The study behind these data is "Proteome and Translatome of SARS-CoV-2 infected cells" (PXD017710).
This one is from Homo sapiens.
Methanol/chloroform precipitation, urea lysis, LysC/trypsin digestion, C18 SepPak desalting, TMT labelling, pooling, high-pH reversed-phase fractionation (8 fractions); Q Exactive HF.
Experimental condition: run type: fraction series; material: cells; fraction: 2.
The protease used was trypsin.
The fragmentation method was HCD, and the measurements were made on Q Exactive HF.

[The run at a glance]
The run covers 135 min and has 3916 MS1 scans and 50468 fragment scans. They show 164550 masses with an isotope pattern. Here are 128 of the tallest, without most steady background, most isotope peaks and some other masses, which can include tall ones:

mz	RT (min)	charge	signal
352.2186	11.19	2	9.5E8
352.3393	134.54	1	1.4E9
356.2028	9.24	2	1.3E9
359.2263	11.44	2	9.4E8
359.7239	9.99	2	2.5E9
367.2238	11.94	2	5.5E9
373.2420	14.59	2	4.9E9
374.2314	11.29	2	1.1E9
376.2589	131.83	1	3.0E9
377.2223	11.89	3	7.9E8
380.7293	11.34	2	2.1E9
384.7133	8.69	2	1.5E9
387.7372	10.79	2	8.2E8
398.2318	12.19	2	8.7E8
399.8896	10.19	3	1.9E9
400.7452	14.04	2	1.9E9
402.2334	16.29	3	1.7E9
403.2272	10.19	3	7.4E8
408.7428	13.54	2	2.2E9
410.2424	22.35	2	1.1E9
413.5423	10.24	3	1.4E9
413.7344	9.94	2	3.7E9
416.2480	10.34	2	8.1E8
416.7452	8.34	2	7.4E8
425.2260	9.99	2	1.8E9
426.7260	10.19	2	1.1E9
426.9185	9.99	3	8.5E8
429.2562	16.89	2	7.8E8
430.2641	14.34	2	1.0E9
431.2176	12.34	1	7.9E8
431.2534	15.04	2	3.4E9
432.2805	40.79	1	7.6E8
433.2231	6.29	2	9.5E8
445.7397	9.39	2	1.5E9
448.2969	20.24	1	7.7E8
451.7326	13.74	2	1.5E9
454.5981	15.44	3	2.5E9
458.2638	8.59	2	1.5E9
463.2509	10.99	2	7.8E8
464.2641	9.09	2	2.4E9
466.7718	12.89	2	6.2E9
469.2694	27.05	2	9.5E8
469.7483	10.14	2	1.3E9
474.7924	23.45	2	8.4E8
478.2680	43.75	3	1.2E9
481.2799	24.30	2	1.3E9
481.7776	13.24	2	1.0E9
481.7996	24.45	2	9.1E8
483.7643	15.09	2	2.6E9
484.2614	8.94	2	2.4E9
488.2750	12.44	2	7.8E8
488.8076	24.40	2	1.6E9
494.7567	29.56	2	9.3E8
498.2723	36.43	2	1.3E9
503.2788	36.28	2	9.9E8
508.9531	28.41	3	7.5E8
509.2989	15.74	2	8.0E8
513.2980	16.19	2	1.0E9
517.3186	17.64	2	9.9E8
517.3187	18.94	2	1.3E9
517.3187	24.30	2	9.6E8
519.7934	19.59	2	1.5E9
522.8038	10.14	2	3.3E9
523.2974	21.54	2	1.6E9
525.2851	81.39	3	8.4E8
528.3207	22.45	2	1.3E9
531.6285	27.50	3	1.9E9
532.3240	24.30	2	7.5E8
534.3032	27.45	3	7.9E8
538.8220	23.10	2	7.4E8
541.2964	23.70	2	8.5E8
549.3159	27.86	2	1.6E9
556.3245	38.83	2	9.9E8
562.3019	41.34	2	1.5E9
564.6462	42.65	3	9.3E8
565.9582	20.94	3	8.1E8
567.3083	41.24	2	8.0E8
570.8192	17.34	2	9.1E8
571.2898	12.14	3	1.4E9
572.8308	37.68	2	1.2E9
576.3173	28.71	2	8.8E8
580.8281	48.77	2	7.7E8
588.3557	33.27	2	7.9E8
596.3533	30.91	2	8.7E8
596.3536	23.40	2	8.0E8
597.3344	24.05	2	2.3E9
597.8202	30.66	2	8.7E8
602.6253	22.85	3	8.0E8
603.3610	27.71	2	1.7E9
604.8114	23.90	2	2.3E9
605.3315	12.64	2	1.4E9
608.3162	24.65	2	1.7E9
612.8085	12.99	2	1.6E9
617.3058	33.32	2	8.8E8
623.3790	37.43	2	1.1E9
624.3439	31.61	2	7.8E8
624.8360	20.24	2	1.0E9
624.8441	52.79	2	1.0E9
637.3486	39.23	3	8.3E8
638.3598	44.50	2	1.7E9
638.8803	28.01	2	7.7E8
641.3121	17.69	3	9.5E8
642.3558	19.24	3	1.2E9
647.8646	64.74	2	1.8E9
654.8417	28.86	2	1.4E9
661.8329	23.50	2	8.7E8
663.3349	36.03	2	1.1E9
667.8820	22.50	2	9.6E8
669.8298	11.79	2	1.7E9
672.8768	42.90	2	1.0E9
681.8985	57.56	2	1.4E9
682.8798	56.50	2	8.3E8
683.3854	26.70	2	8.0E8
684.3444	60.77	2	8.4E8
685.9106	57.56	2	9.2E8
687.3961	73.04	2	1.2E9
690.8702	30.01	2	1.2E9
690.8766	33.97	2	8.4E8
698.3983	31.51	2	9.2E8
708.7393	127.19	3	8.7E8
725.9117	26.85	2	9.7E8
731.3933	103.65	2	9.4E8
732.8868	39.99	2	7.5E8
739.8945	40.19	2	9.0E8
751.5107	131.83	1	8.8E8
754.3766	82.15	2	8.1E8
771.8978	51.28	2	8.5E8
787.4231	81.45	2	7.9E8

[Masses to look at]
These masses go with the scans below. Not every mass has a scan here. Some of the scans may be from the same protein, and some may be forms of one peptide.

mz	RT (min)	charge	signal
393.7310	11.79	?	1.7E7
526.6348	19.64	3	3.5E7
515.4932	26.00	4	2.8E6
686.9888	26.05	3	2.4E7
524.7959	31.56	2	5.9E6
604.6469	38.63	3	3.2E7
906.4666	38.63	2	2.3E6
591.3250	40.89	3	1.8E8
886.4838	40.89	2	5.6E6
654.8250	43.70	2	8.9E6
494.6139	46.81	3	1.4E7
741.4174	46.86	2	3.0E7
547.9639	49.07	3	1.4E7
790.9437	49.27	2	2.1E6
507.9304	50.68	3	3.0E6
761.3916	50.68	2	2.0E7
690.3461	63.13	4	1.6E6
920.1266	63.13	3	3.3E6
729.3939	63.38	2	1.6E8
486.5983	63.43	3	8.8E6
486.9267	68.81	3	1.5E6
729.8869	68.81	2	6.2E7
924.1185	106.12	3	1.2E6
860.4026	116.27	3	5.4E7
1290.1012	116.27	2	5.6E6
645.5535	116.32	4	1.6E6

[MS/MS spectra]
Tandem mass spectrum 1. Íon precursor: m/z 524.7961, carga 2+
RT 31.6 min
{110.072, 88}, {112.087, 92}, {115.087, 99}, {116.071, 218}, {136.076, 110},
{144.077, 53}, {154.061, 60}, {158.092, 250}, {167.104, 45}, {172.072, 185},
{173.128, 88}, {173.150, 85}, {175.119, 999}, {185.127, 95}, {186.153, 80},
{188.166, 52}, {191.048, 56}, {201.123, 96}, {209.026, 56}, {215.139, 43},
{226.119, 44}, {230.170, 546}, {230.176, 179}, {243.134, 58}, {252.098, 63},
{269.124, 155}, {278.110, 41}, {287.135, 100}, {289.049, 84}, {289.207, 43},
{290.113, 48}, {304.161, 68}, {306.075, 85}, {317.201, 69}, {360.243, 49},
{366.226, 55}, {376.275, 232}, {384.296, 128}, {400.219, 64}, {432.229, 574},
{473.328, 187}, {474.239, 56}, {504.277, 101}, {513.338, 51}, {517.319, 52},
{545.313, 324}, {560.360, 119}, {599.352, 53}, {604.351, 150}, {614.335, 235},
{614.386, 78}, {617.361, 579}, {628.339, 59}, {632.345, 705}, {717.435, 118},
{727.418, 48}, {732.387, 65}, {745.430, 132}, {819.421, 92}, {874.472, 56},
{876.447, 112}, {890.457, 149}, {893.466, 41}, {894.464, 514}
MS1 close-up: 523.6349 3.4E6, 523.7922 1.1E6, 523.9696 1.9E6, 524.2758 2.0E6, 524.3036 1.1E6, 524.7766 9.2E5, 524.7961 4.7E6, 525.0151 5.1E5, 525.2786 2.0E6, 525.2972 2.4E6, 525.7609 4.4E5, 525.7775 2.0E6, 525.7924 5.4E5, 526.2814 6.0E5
Putative peptide: (tmt)-SDLSLER 99%
Protein: Prostaglandin F2 receptor negative regulator (PTGFRN, Q9P2B2)
Peak labels:
| m/z | ion |
|---|---|
| 175.12 | y1 |
| 304.16 | y2 |
| 504.28 | y4 |
| 617.36 | y5 |
| 732.39 | y6 |
| 317.20 | b1 |
| 432.23 | b2 |
| 545.31 | b3 |
| 632.35 | b4 |
| 745.43 | b5 |
| 874.47 | b6 |
| 158.09 | y1-NH3 |
| 287.14 | y2-NH3 |
| 400.22 | y3-NH3 |
| 599.35 | y5-H2O |
| 614.34 | b4-H2O |
| 727.42 | b5-H2O |
| 289.21 | a1 |
| 517.32 | a3 |
| 604.35 | a4 |
| 717.44 | a5 |
| 173.13 | LS-CO internal |
| 201.12 | LS internal |
| 215.14 | LE-CO internal |
| 243.13 | LE internal |
| 112.09 | imm. R-NH3 |
| 230.17 | intact tag |

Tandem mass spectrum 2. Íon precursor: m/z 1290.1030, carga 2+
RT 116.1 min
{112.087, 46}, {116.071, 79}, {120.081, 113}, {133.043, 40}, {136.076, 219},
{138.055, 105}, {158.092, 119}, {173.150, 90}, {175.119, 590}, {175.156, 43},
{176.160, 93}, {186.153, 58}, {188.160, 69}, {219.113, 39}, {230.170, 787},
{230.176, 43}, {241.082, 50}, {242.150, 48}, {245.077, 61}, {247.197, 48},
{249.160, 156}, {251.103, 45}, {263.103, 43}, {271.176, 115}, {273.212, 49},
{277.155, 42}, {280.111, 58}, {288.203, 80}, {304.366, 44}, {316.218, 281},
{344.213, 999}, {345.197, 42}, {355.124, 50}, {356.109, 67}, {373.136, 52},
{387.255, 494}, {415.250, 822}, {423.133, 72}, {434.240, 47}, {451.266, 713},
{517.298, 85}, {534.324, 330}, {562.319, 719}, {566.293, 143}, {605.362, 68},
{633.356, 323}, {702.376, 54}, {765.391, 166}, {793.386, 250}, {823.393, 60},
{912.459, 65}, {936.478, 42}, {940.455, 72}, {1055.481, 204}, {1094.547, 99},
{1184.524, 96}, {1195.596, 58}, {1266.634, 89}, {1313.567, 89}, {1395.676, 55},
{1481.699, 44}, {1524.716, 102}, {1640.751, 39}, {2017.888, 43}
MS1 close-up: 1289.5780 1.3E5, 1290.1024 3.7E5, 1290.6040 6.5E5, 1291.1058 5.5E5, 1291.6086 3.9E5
Putative peptide: (tmt)-NAFAC(cam)FDEEATGTIQEDYLR 99%
Protein: Myosin regulatory light chain 12A (MYL12A, P19105) (or a close relative)
Peak labels:
| m/z | ion |
|---|---|
| 175.12 | y1 |
| 288.20 | y2 |
| 451.27 | y3 |
| 566.29 | y4 |
| 823.39 | y6 |
| 936.48 | y7 |
| 1094.55 | y9 |
| 1195.60 | y10 |
| 1266.63 | y11 |
| 1395.68 | y12 |
| 1524.72 | y13 |
| 2017.89 | y17 |
| 344.21 | b1 |
| 415.25 | b2 |
| 562.32 | b3 |
| 633.36 | b4 |
| 793.39 | b5 |
| 940.46 | b6 |
| 1055.48 | b7 |
| 1184.52 | b8 |
| 1313.57 | b9 |
| 158.09 | y1-NH3 |
| 271.18 | y2-NH3 |
| 434.24 | y3-NH3 |
| 316.22 | a1 |
| 387.26 | a2 |
| 534.32 | a3 |
| 605.36 | a4 |
| 765.39 | a5 |
| 912.46 | a6 |
| 219.11 | AF internal |
| 242.15 | IQ internal |
| 245.08 | DE internal |
| 249.16 | YL-CO internal |
| 263.10 | FD internal |
| 277.16 | YL internal |
| 355.12 | QED-H2O internal |
| 373.14 | QED internal |
| 423.13 | C(cam)FD internal |
| 112.09 | imm. R-NH3 |
| 120.08 | imm. F |
| 133.04 | imm. C(cam) |
| 136.08 | imm. Y |
| 230.17 | intact tag |

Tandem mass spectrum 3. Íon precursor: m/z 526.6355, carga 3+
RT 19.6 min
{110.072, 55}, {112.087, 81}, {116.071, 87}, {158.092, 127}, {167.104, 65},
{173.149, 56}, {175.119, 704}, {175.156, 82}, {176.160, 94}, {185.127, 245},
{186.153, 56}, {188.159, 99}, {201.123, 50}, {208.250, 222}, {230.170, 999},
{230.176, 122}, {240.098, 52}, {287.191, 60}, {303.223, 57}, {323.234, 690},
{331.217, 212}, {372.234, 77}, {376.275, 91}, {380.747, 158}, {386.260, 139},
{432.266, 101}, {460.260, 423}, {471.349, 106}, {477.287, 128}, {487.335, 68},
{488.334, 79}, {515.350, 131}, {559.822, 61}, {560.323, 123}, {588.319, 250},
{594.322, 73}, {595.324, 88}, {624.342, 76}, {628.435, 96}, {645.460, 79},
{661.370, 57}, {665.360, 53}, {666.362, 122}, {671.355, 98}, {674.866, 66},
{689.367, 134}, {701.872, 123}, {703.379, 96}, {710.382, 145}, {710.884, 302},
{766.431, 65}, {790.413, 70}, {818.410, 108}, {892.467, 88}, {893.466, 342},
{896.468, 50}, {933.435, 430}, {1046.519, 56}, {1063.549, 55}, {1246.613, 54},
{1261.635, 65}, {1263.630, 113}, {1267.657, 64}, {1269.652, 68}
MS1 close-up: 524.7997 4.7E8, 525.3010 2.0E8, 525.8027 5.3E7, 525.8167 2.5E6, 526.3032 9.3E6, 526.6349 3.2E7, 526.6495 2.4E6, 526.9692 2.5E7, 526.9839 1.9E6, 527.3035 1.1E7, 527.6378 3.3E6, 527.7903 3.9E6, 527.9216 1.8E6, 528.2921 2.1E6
Putative peptide: (tmt)-TEQTEDLK(tmt)R 99%
Protein: Serine/threonine-protein phosphatase CPPED1 (CPPED1, Q9BRF8)
Peak labels:
| m/z | ion |
|---|---|
| 175.12 | y1 |
| 645.46 | y3 |
| 323.23 | y3^2+ |
| 380.75 | y4^2+ |
| 559.82 | y7^2+ |
| 624.34 | y8^2+ |
| 331.22 | b1 |
| 460.26 | b2 |
| 588.32 | b3 |
| 689.37 | b4 |
| 818.41 | b5 |
| 933.44 | b6 |
| 1046.52 | b7 |
| 158.09 | y1-NH3 |
| 515.35 | y2-NH3 |
| 628.44 | y3-NH3 |
| 372.23 | y4-NH3^2+ |
| 671.36 | b4-H2O |
| 303.22 | a1 |
| 432.27 | a2 |
| 560.32 | a3 |
| 661.37 | a4 |
| 790.41 | a5 |
| 471.35 | LK(tmt) internal |
| 112.09 | imm. R-NH3 |
| 230.17 | intact tag |

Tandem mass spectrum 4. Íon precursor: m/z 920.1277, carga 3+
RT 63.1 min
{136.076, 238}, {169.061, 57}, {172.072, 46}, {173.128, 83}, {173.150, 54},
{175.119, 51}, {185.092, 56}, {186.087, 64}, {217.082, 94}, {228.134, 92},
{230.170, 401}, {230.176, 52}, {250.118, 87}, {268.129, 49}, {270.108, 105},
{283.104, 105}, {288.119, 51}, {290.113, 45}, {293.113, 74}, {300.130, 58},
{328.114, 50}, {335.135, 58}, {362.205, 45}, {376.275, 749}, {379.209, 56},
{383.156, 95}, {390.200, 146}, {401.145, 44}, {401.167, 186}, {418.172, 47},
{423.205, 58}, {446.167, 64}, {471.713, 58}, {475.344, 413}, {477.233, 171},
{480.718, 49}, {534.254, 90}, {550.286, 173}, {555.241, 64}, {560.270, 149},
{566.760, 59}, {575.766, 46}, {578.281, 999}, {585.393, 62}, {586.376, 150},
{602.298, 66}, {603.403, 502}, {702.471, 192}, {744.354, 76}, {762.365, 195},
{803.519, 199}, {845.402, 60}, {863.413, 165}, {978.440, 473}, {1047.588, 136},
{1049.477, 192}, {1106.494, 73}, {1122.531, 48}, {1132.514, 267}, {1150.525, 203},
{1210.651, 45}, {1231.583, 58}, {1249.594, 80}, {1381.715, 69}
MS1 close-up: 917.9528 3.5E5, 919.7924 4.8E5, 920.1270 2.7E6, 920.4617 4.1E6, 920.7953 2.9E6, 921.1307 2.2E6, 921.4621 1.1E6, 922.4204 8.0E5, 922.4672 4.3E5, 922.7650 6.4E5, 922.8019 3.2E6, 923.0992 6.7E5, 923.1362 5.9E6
Putative peptide: (tmt)-C(cam)STPSTDATVQGNYEDTVQVK(tmt) 99%
Protein: Prostaglandin F2 receptor negative regulator (PTGFRN, Q9P2B2)
Peak labels:
| m/z | ion |
|---|---|
| 376.28 | y1 |
| 475.34 | y2 |
| 603.40 | y3 |
| 702.47 | y4 |
| 803.52 | y5 |
| 1047.59 | y7 |
| 1210.65 | y8 |
| 1381.72 | y10 |
| 390.20 | b1 |
| 477.23 | b2 |
| 578.28 | b3 |
| 762.37 | b5 |
| 863.41 | b6 |
| 978.44 | b7 |
| 1049.48 | b8 |
| 1150.53 | b9 |
| 1249.59 | b10 |
| 585.39 | y3-H2O |
| 586.38 | y3-NH3 |
| 560.27 | b3-H2O |
| 744.35 | b5-H2O |
| 845.40 | b6-H2O |
| 1132.51 | b9-H2O |
| 1231.58 | b10-H2O |
| 362.21 | a1 |
| 550.29 | a3 |
| 1122.53 | a9 |
| 172.07 | GN internal |
| 185.09 | PS internal |
| 186.09 | QG internal |
| 217.08 | TD internal |
| 228.13 | VQ internal |
| 270.11 | TDA-H2O internal |
| 288.12 | TDA internal |
| 293.11 | YE internal |
| 300.13 | QGN internal |
| 335.14 | GNY internal |
| 401.17 | PSTD internal |
| 136.08 | imm. Y |
| 230.17 | intact tag |

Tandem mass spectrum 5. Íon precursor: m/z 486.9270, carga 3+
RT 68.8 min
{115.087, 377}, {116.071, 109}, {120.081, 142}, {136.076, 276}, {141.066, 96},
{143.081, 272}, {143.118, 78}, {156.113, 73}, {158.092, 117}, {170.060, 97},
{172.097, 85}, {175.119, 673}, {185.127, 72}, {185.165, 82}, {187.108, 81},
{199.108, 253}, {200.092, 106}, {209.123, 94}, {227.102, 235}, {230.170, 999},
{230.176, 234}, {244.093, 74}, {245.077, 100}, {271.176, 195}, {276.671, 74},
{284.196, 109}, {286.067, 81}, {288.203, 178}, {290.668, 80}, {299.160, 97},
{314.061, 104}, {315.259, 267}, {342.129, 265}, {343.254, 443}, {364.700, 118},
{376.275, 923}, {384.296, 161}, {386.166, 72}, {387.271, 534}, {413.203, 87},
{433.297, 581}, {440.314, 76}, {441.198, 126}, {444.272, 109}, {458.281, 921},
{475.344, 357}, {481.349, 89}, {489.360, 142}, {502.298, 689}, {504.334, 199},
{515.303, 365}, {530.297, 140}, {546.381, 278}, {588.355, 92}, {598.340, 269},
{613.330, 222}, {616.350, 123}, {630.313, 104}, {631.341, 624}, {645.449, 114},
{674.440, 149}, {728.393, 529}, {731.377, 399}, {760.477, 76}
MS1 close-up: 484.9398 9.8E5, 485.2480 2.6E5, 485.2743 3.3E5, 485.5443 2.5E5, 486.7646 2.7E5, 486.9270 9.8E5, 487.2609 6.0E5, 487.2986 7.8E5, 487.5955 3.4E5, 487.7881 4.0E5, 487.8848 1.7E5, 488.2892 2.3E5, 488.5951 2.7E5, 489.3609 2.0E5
Putative peptide: (tmt)-LN(deam)GTDPEDVIR 99%
Protein: Myosin regulatory light chain 12A (MYL12A, P19105) (or a close relative)
Peak labels:
| m/z | ion |
|---|---|
| 175.12 | y1 |
| 288.20 | y2 |
| 387.27 | y3 |
| 502.30 | y4 |
| 631.34 | y5 |
| 728.39 | y6 |
| 364.70 | y6^2+ |
| 343.25 | b1 |
| 458.28 | b2 |
| 515.30 | b3 |
| 616.35 | b4 |
| 731.38 | b5 |
| 158.09 | y1-NH3 |
| 271.18 | y2-NH3 |
| 613.33 | y5-H2O |
| 598.34 | b4-H2O |
| 315.26 | a1 |
| 588.36 | a4 |
| 199.11 | PE-CO internal |
| 227.10 | PE internal |
| 245.08 | ED internal |
| 342.13 | DPE internal |
| 441.20 | PEDV internal |
| 230.17 | intact tag |

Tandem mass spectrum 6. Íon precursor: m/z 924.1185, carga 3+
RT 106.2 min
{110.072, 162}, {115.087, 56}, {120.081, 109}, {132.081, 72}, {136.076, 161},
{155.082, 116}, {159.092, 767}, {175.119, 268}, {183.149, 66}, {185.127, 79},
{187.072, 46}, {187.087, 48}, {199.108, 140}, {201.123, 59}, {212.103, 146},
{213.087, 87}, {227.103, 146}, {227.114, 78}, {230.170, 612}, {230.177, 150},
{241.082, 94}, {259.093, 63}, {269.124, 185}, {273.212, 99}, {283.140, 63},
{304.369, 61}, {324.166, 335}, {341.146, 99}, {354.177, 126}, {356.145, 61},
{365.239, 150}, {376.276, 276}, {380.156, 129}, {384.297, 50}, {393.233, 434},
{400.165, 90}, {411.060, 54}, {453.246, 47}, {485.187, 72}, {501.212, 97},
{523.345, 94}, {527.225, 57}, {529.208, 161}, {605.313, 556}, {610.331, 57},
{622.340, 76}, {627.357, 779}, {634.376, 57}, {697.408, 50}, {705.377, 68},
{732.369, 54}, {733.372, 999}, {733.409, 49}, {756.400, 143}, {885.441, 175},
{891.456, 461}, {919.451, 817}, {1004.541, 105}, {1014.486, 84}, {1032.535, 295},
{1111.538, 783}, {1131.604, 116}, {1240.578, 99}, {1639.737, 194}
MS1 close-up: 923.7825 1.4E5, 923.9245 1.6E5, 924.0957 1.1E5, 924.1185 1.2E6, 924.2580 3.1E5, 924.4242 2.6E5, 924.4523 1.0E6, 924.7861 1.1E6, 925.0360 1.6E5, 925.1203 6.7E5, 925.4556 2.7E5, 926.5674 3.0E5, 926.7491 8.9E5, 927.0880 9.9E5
Putative peptide: (tmt)-YPDQWIVPGGGMEPEEEPGGAAVR 99%
Protein: Diphosphoinositol polyphosphate phosphohydrolase 2 (NUDT4, Q9NZJ9) (or a close relative)
Peak labels:
| m/z | ion |
|---|---|
| 175.12 | y1 |
| 627.36 | y7 |
| 756.40 | y8 |
| 885.44 | y9 |
| 1014.49 | y10 |
| 1111.54 | y11 |
| 1240.58 | y12 |
| 1639.74 | y17 |
| 393.23 | b1 |
| 605.31 | b3 |
| 733.37 | b4 |
| 919.45 | b5 |
| 1032.54 | b6 |
| 1131.60 | b7 |
| 610.33 | y7-NH3 |
| 365.24 | a1 |
| 705.38 | a4 |
| 891.46 | a5 |
| 1004.54 | a6 |
| 155.08 | PG internal |
| 199.11 | EP-CO internal |
| 212.10 | PGG internal |
| 213.09 | PD internal |
| 227.10 | EP internal |
| 241.08 | EE-H2O internal |
| 259.09 | EE internal |
| 269.12 | PGGG internal |
| 283.14 | PGGA internal |
| 341.15 | PDQ internal |
| 354.18 | PGGAA internal |
| 356.15 | EPE internal |
| 400.17 | PGGGM internal |
| 453.25 | PGGAAV internal |
| 485.19 | EPEE internal |
| 527.23 | PDQW internal |
| 529.21 | PGGGME internal |
| 136.08 | imm. Y |
| 159.09 | imm. W |
| 230.17 | intact tag |

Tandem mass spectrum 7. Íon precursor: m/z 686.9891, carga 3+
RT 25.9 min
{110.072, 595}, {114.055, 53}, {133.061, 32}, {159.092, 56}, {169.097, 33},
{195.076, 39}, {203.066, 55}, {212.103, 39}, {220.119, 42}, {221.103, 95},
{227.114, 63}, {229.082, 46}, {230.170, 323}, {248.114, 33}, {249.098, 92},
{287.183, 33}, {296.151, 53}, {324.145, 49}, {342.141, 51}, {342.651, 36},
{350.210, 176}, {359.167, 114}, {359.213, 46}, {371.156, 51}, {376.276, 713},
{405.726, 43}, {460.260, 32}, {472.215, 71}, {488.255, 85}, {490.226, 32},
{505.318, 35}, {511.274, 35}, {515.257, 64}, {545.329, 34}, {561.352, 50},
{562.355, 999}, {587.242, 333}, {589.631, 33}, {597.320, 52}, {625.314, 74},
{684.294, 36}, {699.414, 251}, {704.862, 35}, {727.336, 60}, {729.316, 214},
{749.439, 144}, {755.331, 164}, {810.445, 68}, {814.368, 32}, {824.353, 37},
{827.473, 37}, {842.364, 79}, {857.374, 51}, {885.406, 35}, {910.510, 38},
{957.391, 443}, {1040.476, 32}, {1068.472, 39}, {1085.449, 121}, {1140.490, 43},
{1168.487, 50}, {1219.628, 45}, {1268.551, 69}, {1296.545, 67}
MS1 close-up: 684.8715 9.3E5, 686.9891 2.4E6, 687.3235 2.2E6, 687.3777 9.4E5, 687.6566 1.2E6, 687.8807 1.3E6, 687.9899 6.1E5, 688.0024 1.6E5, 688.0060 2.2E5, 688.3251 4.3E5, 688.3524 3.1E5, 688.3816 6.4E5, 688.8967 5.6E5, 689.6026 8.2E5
Putative peptide: (ac)-ADSRDPASDQM(ox)QHWK(tmt) 99%
Protein: Catalase (CAT, P04040)
Peak labels:
| m/z | ion |
|---|---|
| 376.28 | y1 |
| 562.36 | y2 |
| 699.41 | y3 |
| 350.21 | y3^2+ |
| 827.47 | y4 |
| 114.06 | b1 |
| 229.08 | b2 |
| 472.22 | b4 |
| 587.24 | b5 |
| 684.29 | b6 |
| 342.65 | b6^2+ |
| 755.33 | b7 |
| 842.36 | b8 |
| 957.39 | b9 |
| 1085.45 | b10 |
| 545.33 | y2-NH3 |
| 810.45 | y4-NH3 |
| 405.73 | y4-NH3^2+ |
| 910.51 | y5-CH4SO |
| 824.35 | b8-H2O |
| 1168.49 | b11-CH4SO |
| 1296.55 | b12-CH4SO |
| 727.34 | a7 |
| 814.37 | a8 |
| 169.10 | PA internal |
| 203.07 | DS internal |
| 296.15 | HW-CO internal |
| 324.15 | HW internal |
| 359.17 | DSR internal |
| 371.16 | DPAS internal |
| 110.07 | imm. H |
| 159.09 | imm. W |
| 230.17 | intact tag |

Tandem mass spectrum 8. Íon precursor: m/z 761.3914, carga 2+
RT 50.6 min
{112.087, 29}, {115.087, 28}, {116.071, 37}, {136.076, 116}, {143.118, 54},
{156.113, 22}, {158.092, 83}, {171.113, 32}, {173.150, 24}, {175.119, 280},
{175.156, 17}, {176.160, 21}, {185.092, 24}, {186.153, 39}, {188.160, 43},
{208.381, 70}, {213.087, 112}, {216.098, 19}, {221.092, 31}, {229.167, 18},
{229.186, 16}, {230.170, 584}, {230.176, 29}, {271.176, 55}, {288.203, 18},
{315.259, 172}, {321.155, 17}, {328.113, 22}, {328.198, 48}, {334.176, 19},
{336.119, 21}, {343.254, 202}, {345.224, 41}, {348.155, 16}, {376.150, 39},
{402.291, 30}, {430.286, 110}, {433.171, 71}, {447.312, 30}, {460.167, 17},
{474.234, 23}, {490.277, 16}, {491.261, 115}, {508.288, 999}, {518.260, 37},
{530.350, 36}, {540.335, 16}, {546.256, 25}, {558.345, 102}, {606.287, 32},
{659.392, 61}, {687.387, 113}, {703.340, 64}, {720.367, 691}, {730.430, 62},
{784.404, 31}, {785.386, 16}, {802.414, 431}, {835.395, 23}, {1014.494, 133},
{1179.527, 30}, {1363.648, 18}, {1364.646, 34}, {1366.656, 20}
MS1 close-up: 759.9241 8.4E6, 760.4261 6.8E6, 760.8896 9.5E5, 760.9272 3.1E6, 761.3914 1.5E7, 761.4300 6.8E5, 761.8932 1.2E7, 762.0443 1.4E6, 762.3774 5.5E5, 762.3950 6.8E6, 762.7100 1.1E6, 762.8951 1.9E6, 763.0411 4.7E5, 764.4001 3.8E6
Putative peptide: (tmt)-LSQEDPDYGIR 99%
Protein: Catalase (CAT, P04040)
Peak labels:
| m/z | ion |
|---|---|
| 175.12 | y1 |
| 288.20 | y2 |
| 345.22 | y3 |
| 508.29 | y4 |
| 720.37 | y6 |
| 835.40 | y7 |
| 1179.53 | y10 |
| 343.25 | b1 |
| 430.29 | b2 |
| 558.35 | b3 |
| 687.39 | b4 |
| 802.41 | b5 |
| 1014.49 | b7 |
| 158.09 | y1-NH3 |
| 271.18 | y2-NH3 |
| 328.20 | y3-NH3 |
| 490.28 | y4-H2O |
| 491.26 | y4-NH3 |
| 606.29 | y5-NH3 |
| 703.34 | y6-NH3 |
| 540.34 | b3-H2O |
| 784.40 | b5-H2O |
| 785.39 | b5-NH3 |
| 315.26 | a1 |
| 402.29 | a2 |
| 530.35 | a3 |
| 659.39 | a4 |
| 143.12 | GI-CO internal |
| 171.11 | GI internal |
| 185.09 | DP-CO internal |
| 213.09 | DP internal |
| 216.10 | SQ internal |
| 221.09 | YG internal |
| 328.11 | DPD internal |
| 334.18 | YGI internal |
| 336.12 | DYG internal |
| 376.15 | PDY internal |
| 433.17 | PDYG internal |
| 460.17 | SQED internal |
| 546.26 | PDYGI internal |
| 112.09 | imm. R-NH3 |
| 136.08 | imm. Y |
| 230.17 | intact tag |

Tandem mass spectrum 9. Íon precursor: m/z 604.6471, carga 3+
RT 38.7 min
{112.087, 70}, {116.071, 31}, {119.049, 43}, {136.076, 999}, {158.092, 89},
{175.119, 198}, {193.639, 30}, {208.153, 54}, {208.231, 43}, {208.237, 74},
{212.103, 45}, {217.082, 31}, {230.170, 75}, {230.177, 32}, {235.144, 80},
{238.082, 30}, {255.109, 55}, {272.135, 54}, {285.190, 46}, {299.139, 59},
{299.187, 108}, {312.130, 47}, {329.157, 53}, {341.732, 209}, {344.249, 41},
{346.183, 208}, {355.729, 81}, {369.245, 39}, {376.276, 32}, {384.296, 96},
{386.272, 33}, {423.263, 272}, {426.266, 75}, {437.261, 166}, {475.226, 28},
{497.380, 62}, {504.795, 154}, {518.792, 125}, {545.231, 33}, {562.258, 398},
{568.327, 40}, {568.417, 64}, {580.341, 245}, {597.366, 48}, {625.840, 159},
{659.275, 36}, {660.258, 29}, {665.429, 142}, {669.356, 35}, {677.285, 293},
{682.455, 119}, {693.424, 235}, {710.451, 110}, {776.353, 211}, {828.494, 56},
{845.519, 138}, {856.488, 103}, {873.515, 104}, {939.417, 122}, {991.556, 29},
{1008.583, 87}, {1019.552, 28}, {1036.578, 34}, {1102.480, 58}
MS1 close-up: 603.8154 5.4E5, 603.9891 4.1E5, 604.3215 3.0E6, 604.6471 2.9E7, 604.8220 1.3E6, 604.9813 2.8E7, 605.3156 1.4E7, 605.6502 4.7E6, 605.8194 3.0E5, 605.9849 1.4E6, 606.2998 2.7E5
Putative peptide: (tmt)-RGPGLYYVDSEGNR 99%
Protein: Proteasome subunit beta type-5 (PSMB5, P28074)
Peak labels:
| m/z | ion |
|---|---|
| 175.12 | y1 |
| 346.18 | y3 |
| 475.23 | y4 |
| 562.26 | y5 |
| 677.29 | y6 |
| 776.35 | y7 |
| 939.42 | y8 |
| 1102.48 | y9 |
| 386.27 | b1 |
| 193.64 | b1^2+ |
| 597.37 | b4 |
| 299.19 | b4^2+ |
| 710.45 | b5 |
| 355.73 | b5^2+ |
| 873.52 | b6 |
| 437.26 | b6^2+ |
| 1036.58 | b7 |
| 518.79 | b7^2+ |
| 568.33 | b8^2+ |
| 625.84 | b9^2+ |
| 669.36 | b10^2+ |
| 158.09 | y1-NH3 |
| 272.14 | y2-NH3 |
| 329.16 | y3-NH3 |
| 545.23 | y5-NH3 |
| 659.28 | y6-H2O |
| 660.26 | y6-NH3 |
| 426.27 | b2-NH3 |
| 580.34 | b4-NH3 |
| 693.42 | b5-NH3 |
| 856.49 | b6-NH3 |
| 1019.55 | b7-NH3 |
| 682.46 | a5 |
| 845.52 | a6 |
| 1008.58 | a7 |
| 212.10 | GPG internal |
| 217.08 | SE internal |
| 112.09 | imm. R-NH3 |
| 136.08 | imm. Y |
| 230.17 | intact tag |

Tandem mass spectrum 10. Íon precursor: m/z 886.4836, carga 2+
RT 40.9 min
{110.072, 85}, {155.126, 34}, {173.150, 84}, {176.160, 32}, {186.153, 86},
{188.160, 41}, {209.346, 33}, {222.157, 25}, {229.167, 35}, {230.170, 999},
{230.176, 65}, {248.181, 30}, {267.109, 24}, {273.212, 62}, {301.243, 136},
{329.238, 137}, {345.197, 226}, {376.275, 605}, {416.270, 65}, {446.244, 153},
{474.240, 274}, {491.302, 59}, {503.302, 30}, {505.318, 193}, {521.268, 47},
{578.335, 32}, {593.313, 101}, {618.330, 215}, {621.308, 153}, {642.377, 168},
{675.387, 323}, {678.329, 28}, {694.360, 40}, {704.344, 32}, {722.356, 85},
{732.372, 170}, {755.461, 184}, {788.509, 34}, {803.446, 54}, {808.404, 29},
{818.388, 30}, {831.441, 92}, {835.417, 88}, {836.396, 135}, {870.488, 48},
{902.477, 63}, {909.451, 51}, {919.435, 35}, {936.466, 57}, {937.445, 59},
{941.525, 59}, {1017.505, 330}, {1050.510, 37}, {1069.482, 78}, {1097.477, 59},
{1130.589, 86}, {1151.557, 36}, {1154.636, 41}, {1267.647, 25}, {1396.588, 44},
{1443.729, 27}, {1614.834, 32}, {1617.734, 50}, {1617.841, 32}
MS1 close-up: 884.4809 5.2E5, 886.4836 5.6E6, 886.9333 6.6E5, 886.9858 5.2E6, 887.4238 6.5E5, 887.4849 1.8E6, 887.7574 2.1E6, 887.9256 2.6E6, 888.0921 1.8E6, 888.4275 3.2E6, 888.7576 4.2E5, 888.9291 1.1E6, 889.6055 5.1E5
Putative peptide: (tmt)-VSSDNVADLHEK(tmt) 99%
Protein: Proteasome subunit beta type-5 (PSMB5, P28074)
Peak labels:
| m/z | ion |
|---|---|
| 376.28 | y1 |
| 505.32 | y2 |
| 642.38 | y3 |
| 755.46 | y4 |
| 870.49 | y5 |
| 941.53 | y6 |
| 1154.64 | y8 |
| 1443.73 | y11 |
| 329.24 | b1 |
| 416.27 | b2 |
| 503.30 | b3 |
| 618.33 | b4 |
| 732.37 | b5 |
| 831.44 | b6 |
| 902.48 | b7 |
| 1017.51 | b8 |
| 1130.59 | b9 |
| 1267.65 | b10 |
| 301.24 | a1 |
| 803.45 | a6 |
| 267.11 | HE internal |
| 110.07 | imm. H |
| 230.17 | intact tag |
Another precursor seems to contribute: (tmt)-DEFTNTC(cam)PSDK(tmt) [z=2] - b2 474.24, y2 491.30, y3 578.34, b3 621.31, y4 675.39, b4 722.36, y5 835.42, b5 836.40, y6 936.47, b6 937.45, y7 1050.51, b7 1097.48, y8 1151.56, b10 1396.59

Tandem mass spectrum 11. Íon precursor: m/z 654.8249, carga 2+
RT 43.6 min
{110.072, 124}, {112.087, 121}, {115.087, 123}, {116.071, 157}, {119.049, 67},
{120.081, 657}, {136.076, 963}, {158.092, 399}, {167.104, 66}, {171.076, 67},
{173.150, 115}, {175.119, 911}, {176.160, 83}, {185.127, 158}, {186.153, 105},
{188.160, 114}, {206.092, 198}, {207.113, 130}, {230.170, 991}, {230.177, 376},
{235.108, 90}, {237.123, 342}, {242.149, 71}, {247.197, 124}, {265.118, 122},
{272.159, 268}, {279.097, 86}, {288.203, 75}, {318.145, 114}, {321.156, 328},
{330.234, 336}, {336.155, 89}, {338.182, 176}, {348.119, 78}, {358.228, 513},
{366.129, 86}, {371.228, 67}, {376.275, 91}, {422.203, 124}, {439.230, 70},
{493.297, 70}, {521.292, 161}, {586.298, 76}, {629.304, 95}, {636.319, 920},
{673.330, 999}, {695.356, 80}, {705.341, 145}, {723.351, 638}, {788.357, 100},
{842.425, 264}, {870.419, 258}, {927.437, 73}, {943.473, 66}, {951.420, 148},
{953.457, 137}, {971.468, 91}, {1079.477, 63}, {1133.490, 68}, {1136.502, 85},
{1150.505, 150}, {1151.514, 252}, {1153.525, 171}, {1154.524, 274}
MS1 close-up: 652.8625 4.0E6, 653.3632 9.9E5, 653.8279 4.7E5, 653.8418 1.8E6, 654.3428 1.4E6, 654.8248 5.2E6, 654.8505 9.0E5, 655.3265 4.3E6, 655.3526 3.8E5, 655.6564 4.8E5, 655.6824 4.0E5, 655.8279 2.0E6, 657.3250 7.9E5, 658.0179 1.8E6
Putative peptide: (tmt)-QYDSFTYR 99%
Protein: Transmembrane emp24 domain-containing protein 3 (TMED3, Q9Y3Q3)
Peak labels:
| m/z | ion |
|---|---|
| 175.12 | y1 |
| 338.18 | y2 |
| 439.23 | y3 |
| 586.30 | y4 |
| 673.33 | y5 |
| 788.36 | y6 |
| 951.42 | y7 |
| 358.23 | b1 |
| 521.29 | b2 |
| 636.32 | b3 |
| 723.35 | b4 |
| 870.42 | b5 |
| 971.47 | b6 |
| 158.09 | y1-NH3 |
| 321.16 | y2-NH3 |
| 422.20 | y3-NH3 |
| 705.34 | b4-H2O |
| 953.46 | b6-H2O |
| 330.23 | a1 |
| 493.30 | a2 |
| 695.36 | a4 |
| 842.43 | a5 |
| 943.47 | a6 |
| 207.11 | SF-CO internal |
| 235.11 | SF internal |
| 237.12 | TY-CO internal |
| 265.12 | TY internal |
| 279.10 | YD internal |
| 318.15 | SFT-H2O internal |
| 336.16 | SFT internal |
| 348.12 | YDS-H2O internal |
| 366.13 | YDS internal |
| 112.09 | imm. R-NH3 |
| 120.08 | imm. F |
| 136.08 | imm. Y |
| 230.17 | intact tag |

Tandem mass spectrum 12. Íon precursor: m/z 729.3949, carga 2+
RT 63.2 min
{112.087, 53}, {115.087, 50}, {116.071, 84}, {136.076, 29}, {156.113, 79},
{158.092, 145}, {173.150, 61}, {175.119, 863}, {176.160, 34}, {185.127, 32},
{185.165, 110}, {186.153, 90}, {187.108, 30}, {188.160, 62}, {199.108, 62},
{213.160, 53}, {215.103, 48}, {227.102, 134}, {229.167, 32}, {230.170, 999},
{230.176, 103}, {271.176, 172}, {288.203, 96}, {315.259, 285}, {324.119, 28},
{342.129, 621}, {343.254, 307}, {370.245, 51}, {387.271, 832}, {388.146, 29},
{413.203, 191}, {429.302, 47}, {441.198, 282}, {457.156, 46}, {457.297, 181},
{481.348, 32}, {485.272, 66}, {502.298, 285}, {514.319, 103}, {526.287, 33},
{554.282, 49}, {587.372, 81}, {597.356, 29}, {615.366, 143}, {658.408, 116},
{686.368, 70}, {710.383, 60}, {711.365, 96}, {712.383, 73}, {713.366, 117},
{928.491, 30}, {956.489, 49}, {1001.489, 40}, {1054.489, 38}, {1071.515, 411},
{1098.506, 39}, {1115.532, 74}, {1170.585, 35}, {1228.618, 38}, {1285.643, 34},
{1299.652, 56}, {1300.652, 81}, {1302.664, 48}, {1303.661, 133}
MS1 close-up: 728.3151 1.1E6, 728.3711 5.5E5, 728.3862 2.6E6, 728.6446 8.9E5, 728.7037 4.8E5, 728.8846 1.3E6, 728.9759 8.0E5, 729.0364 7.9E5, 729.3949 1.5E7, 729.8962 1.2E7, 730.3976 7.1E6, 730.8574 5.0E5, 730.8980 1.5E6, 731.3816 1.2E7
Against scan 5, this peptide measures about 0.98 Da lighter. Recurring here: scan 5's b1, y1, y2, y3 and y4. Moved by the same mass: that scan's b2 to 457.30, b3 to 514.32, b4 to 615.37.
Putative peptide: (tmt)-LNGTDPEDVIR 99%
Protein: Myosin regulatory light chain 12A (MYL12A, P19105) (or a close relative)
Peak labels:
| m/z | ion |
|---|---|
| 175.12 | y1 |
| 288.20 | y2 |
| 387.27 | y3 |
| 502.30 | y4 |
| 1001.49 | y9 |
| 1115.53 | y10 |
| 343.25 | b1 |
| 457.30 | b2 |
| 514.32 | b3 |
| 615.37 | b4 |
| 956.49 | b7 |
| 1071.52 | b8 |
| 1170.59 | b9 |
| 158.09 | y1-NH3 |
| 271.18 | y2-NH3 |
| 370.25 | y3-NH3 |
| 485.27 | y4-NH3 |
| 710.38 | y6-H2O |
| 711.37 | y6-NH3 |
| 1098.51 | y10-NH3 |
| 597.36 | b4-H2O |
| 712.38 | b5-H2O |
| 713.37 | b5-NH3 |
| 1054.49 | b8-NH3 |
| 315.26 | a1 |
| 429.30 | a2 |
| 587.37 | a4 |
| 928.49 | a7 |
| 185.17 | VI-CO internal |
| 187.11 | DV-CO internal |
| 199.11 | PE-CO internal |
| 213.16 | VI internal |
| 215.10 | DV internal |
| 227.10 | PE internal |
| 324.12 | DPE-H2O internal |
| 342.13 | DPE internal |
| 388.15 | NGTD internal |
| 441.20 | PEDV internal |
| 457.16 | DPED internal |
| 554.28 | PEDVI internal |
| 112.09 | imm. R-NH3 |
| 230.17 | intact tag |

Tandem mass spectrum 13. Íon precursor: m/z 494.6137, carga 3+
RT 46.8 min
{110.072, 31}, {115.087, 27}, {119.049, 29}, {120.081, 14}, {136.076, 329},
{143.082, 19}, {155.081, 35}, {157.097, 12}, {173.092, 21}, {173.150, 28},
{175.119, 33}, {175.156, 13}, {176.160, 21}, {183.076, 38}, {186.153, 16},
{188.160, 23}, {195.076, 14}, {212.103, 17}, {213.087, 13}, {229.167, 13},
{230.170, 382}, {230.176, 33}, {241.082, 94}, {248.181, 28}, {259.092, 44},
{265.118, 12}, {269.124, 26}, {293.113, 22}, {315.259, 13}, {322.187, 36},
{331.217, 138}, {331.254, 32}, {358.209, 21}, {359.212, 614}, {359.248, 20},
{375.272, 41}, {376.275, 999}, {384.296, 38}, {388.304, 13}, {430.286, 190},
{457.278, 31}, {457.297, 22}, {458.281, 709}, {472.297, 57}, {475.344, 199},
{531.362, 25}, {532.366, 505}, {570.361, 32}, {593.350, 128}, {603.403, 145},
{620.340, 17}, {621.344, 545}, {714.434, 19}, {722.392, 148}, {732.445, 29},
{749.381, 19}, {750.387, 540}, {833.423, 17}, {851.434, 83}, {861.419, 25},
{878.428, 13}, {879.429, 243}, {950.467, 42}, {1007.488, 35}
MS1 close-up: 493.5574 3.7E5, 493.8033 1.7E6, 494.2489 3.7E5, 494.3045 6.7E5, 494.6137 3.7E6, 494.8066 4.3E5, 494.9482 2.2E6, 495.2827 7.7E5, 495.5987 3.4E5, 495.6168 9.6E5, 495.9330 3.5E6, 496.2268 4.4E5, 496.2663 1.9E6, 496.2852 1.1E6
Putative peptide: (tmt)-EVYEEAGVK(tmt) 99%
Protein: Diphosphoinositol polyphosphate phosphohydrolase 2 (NUDT4, Q9NZJ9) (or a close relative)
Peak labels:
| m/z | ion |
|---|---|
| 376.28 | y1 |
| 475.34 | y2 |
| 532.37 | y3 |
| 603.40 | y4 |
| 732.45 | y5 |
| 359.21 | b1 |
| 458.28 | b2 |
| 621.34 | b3 |
| 750.39 | b4 |
| 879.43 | b5 |
| 950.47 | b6 |
| 1007.49 | b7 |
| 359.25 | y1-NH3 |
| 714.43 | y5-H2O |
| 358.21 | y5-NH3^2+ |
| 861.42 | b5-H2O |
| 331.22 | a1 |
| 430.29 | a2 |
| 593.35 | a3 |
| 722.39 | a4 |
| 851.43 | a5 |
| 157.10 | GV internal |
| 241.08 | EE-H2O internal |
| 259.09 | EE internal |
| 265.12 | YE-CO internal |
| 293.11 | YE internal |
| 136.08 | imm. Y |
| 230.17 | intact tag |

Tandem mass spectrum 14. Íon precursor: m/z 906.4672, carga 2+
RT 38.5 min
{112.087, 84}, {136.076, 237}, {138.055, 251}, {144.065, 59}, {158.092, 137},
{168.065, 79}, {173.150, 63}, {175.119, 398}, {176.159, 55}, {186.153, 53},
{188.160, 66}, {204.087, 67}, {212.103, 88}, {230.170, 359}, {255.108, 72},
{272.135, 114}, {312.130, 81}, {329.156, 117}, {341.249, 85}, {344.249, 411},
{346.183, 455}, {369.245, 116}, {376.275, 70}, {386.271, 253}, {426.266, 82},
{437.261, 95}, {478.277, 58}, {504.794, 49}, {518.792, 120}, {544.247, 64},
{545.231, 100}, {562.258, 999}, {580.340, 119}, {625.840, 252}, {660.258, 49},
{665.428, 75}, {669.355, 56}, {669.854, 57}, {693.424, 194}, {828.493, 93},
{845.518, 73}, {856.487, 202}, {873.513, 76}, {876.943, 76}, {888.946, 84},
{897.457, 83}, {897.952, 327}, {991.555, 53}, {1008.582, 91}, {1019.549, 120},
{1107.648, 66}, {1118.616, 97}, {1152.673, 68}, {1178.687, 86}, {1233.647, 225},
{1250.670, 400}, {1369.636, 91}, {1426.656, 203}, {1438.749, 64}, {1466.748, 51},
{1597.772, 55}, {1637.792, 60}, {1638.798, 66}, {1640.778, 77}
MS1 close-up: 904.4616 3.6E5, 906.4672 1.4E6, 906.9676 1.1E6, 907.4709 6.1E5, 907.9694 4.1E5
Same neutral mass as scan 9, in a different charge state and at about the same time. The peaks in common include scan 9's b1, b6, b7^2+, b9^2+, b10^2+, y1, y3 and y5.
Putative peptide: (tmt)-RGPGLYYVDSEGNR 99%
Protein: Proteasome subunit beta type-5 (PSMB5, P28074)
Peak labels:
| m/z | ion |
|---|---|
| 175.12 | y1 |
| 346.18 | y3 |
| 562.26 | y5 |
| 1369.64 | y12 |
| 1426.66 | y13 |
| 386.27 | b1 |
| 873.51 | b6 |
| 518.79 | b7^2+ |
| 1250.67 | b9 |
| 625.84 | b9^2+ |
| 669.36 | b10^2+ |
| 1466.75 | b11 |
| 158.09 | y1-NH3 |
| 272.14 | y2-NH3 |
| 329.16 | y3-NH3 |
| 544.25 | y5-H2O |
| 545.23 | y5-NH3 |
| 660.26 | y6-NH3 |
| 426.27 | b2-NH3 |
| 580.34 | b4-NH3 |
| 693.42 | b5-NH3 |
| 856.49 | b6-NH3 |
| 1019.55 | b7-NH3 |
| 1118.62 | b8-NH3 |
| 1233.65 | b9-NH3 |
| 845.52 | a6 |
| 1438.75 | a11 |
| 897.46 | precursor-H2O^2+ |
| 897.95 | precursor-NH3^2+ |
| 212.10 | GPG internal |
| 112.09 | imm. R-NH3 |
| 136.08 | imm. Y |
| 230.17 | intact tag |
| 669.85 | b10^2+ isotope |

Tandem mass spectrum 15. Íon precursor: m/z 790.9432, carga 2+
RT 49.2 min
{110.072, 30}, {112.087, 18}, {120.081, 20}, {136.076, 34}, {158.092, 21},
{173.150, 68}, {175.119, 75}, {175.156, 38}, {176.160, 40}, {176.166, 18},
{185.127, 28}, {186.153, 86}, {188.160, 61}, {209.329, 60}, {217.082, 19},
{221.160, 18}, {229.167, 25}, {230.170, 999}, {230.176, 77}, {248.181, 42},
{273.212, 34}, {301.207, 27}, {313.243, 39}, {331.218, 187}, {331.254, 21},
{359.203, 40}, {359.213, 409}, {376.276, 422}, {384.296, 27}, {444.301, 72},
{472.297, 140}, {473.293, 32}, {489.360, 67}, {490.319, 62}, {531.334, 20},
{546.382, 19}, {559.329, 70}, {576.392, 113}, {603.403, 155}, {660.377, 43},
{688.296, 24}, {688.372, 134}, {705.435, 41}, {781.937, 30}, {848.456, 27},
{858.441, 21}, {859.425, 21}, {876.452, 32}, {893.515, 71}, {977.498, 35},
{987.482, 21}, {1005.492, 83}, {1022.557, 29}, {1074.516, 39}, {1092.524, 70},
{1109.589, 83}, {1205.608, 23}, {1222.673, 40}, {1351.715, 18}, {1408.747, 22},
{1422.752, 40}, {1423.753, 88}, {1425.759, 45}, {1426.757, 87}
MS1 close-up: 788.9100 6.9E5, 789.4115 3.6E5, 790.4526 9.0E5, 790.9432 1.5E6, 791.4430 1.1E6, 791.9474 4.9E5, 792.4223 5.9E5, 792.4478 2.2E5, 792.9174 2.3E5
Putative peptide: (tmt)-EISETSESLK(tmt) 99%
Protein: Pleckstrin homology domain-containing family A member 3 (PLEKHA3, Q9HB20)
Peak labels:
| m/z | ion |
|---|---|
| 376.28 | y1 |
| 489.36 | y2 |
| 576.39 | y3 |
| 705.44 | y4 |
| 893.52 | y6 |
| 1022.56 | y7 |
| 1109.59 | y8 |
| 1222.67 | y9 |
| 359.21 | b1 |
| 472.30 | b2 |
| 559.33 | b3 |
| 688.37 | b4 |
| 876.45 | b6 |
| 1005.49 | b7 |
| 1092.52 | b8 |
| 1205.61 | b9 |
| 858.44 | b6-H2O |
| 987.48 | b7-H2O |
| 1074.52 | b8-H2O |
| 331.22 | a1 |
| 444.30 | a2 |
| 531.33 | a3 |
| 660.38 | a4 |
| 848.46 | a6 |
| 977.50 | a7 |
| 781.94 | precursor-H2O^2+ |
| 217.08 | SE internal |
| 230.17 | intact tag |

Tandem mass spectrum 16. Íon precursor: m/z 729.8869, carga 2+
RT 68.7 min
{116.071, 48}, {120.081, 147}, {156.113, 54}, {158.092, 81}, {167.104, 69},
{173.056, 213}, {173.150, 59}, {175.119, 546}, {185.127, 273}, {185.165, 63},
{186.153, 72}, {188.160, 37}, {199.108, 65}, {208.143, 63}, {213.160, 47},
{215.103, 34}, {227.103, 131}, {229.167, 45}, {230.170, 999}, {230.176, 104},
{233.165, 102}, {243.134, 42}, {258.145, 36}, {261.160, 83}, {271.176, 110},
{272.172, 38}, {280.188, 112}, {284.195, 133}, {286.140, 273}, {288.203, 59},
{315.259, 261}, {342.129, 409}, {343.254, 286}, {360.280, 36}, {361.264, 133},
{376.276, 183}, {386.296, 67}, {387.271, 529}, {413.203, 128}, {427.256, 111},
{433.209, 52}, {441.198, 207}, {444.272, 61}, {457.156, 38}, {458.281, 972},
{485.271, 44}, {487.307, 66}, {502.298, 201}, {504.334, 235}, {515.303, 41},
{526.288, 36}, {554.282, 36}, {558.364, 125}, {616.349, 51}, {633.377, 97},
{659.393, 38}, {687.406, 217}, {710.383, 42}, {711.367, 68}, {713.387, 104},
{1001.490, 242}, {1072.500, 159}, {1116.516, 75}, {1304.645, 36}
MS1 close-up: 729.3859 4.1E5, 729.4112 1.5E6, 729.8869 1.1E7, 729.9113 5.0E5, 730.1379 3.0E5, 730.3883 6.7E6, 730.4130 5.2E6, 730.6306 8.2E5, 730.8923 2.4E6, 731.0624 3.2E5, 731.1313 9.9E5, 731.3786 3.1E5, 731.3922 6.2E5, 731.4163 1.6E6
The same neutral mass as scan 5, in a different charge state and at about the same time. Recurring here: scan 5's b1, b2, b3, b4, y1, y2, y3 and y4.
Putative peptide: (tmt)-LN(deam)GTDPEDVIR 99%
Protein: Myosin regulatory light chain 12A (MYL12A, P19105) (or a close relative)
Peak labels:
| m/z | ion |
|---|---|
| 175.12 | y1 |
| 288.20 | y2 |
| 387.27 | y3 |
| 502.30 | y4 |
| 1001.49 | y9 |
| 1116.52 | y10 |
| 343.25 | b1 |
| 458.28 | b2 |
| 515.30 | b3 |
| 616.35 | b4 |
| 1072.50 | b8 |
| 158.09 | y1-NH3 |
| 271.18 | y2-NH3 |
| 485.27 | y4-NH3 |
| 710.38 | y6-H2O |
| 711.37 | y6-NH3 |
| 315.26 | a1 |
| 487.31 | a3 |
| 173.06 | N(deam)G internal |
| 185.17 | VI-CO internal |
| 199.11 | PE-CO internal |
| 213.16 | VI internal |
| 215.10 | DV internal |
| 227.10 | PE internal |
| 342.13 | DPE internal |
| 441.20 | PEDV internal |
| 457.16 | DPED internal |
| 554.28 | PEDVI internal |
| 230.17 | intact tag |

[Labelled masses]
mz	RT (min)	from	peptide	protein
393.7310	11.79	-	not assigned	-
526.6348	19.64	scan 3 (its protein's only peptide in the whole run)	(tmt)-TEQTEDLK(tmt)R	CPPED1 (rests on one peptide)
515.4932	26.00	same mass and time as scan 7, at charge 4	(ac)-ADSRDPASDQM(ox)QHWK(tmt)	CAT
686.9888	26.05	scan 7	(ac)-ADSRDPASDQM(ox)QHWK(tmt)	CAT
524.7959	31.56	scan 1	(tmt)-SDLSLER	PTGFRN
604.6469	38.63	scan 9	(tmt)-RGPGLYYVDSEGNR	PSMB5
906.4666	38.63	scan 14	(tmt)-RGPGLYYVDSEGNR	PSMB5
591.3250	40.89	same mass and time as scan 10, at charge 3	(tmt)-VSSDNVADLHEK(tmt)	PSMB5
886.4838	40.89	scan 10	(tmt)-VSSDNVADLHEK(tmt)	PSMB5
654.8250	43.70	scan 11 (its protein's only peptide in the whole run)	(tmt)-QYDSFTYR	TMED3 (rests on one peptide)
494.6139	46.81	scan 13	(tmt)-EVYEEAGVK(tmt)	NUDT4 (or a close relative)
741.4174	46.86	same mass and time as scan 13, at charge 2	(tmt)-EVYEEAGVK(tmt)	NUDT4 (or a close relative)
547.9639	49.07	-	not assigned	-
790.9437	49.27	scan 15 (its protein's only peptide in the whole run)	(tmt)-EISETSESLK(tmt)	PLEKHA3 (rests on one peptide)
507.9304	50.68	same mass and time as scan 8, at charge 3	(tmt)-LSQEDPDYGIR	CAT
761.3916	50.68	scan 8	(tmt)-LSQEDPDYGIR	CAT
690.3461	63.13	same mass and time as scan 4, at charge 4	(tmt)-C(cam)STPSTDATVQGNYEDTVQVK(tmt)	PTGFRN
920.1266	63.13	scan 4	(tmt)-C(cam)STPSTDATVQGNYEDTVQVK(tmt)	PTGFRN
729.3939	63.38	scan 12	(tmt)-LNGTDPEDVIR	MYL12A (or a close relative)
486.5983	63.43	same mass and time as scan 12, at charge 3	(tmt)-LNGTDPEDVIR	MYL12A (or a close relative)
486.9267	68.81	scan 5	(tmt)-LN(deam)GTDPEDVIR	MYL12A (or a close relative)
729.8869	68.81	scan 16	(tmt)-LN(deam)GTDPEDVIR	MYL12A (or a close relative)
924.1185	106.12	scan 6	(tmt)-YPDQWIVPGGGMEPEEEPGGAAVR	NUDT4 (or a close relative)
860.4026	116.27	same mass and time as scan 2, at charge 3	(tmt)-NAFAC(cam)FDEEATGTIQEDYLR	MYL12A (or a close relative)
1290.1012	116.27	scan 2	(tmt)-NAFAC(cam)FDEEATGTIQEDYLR	MYL12A (or a close relative)
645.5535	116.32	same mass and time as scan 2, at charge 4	(tmt)-NAFAC(cam)FDEEATGTIQEDYLR	MYL12A (or a close relative)

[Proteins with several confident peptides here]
- Scans 1 and 4: 2 peptides of Prostaglandin F2 receptor negative regulator (PTGFRN, Q9P2B2). These scans cover residues 119-139 and 764-770 of its 879 residues.
- Scans 2, 5, 12 and 16: 2 peptides of Myosin regulatory light chain 12A (MYL12A, P19105). These scans cover residues 93-123 of its 171 residues. Each could also come from a close relative.
- Scans 6 and 13: 2 peptides of Diphosphoinositol polyphosphate phosphohydrolase 2 (NUDT4, Q9NZJ9). These scans cover residues 42-74 of its 180 residues. Each could also come from a close relative.
- Scans 7 and 8: 2 peptides of Catalase (CAT, P04040). These scans cover residues 2-16 and 253-263 of its 527 residues.
- Scans 9, 10 and 14: 2 peptides of Proteasome subunit beta type-5 (PSMB5, P28074). These scans cover residues 166-179 and 246-257 of its 263 residues.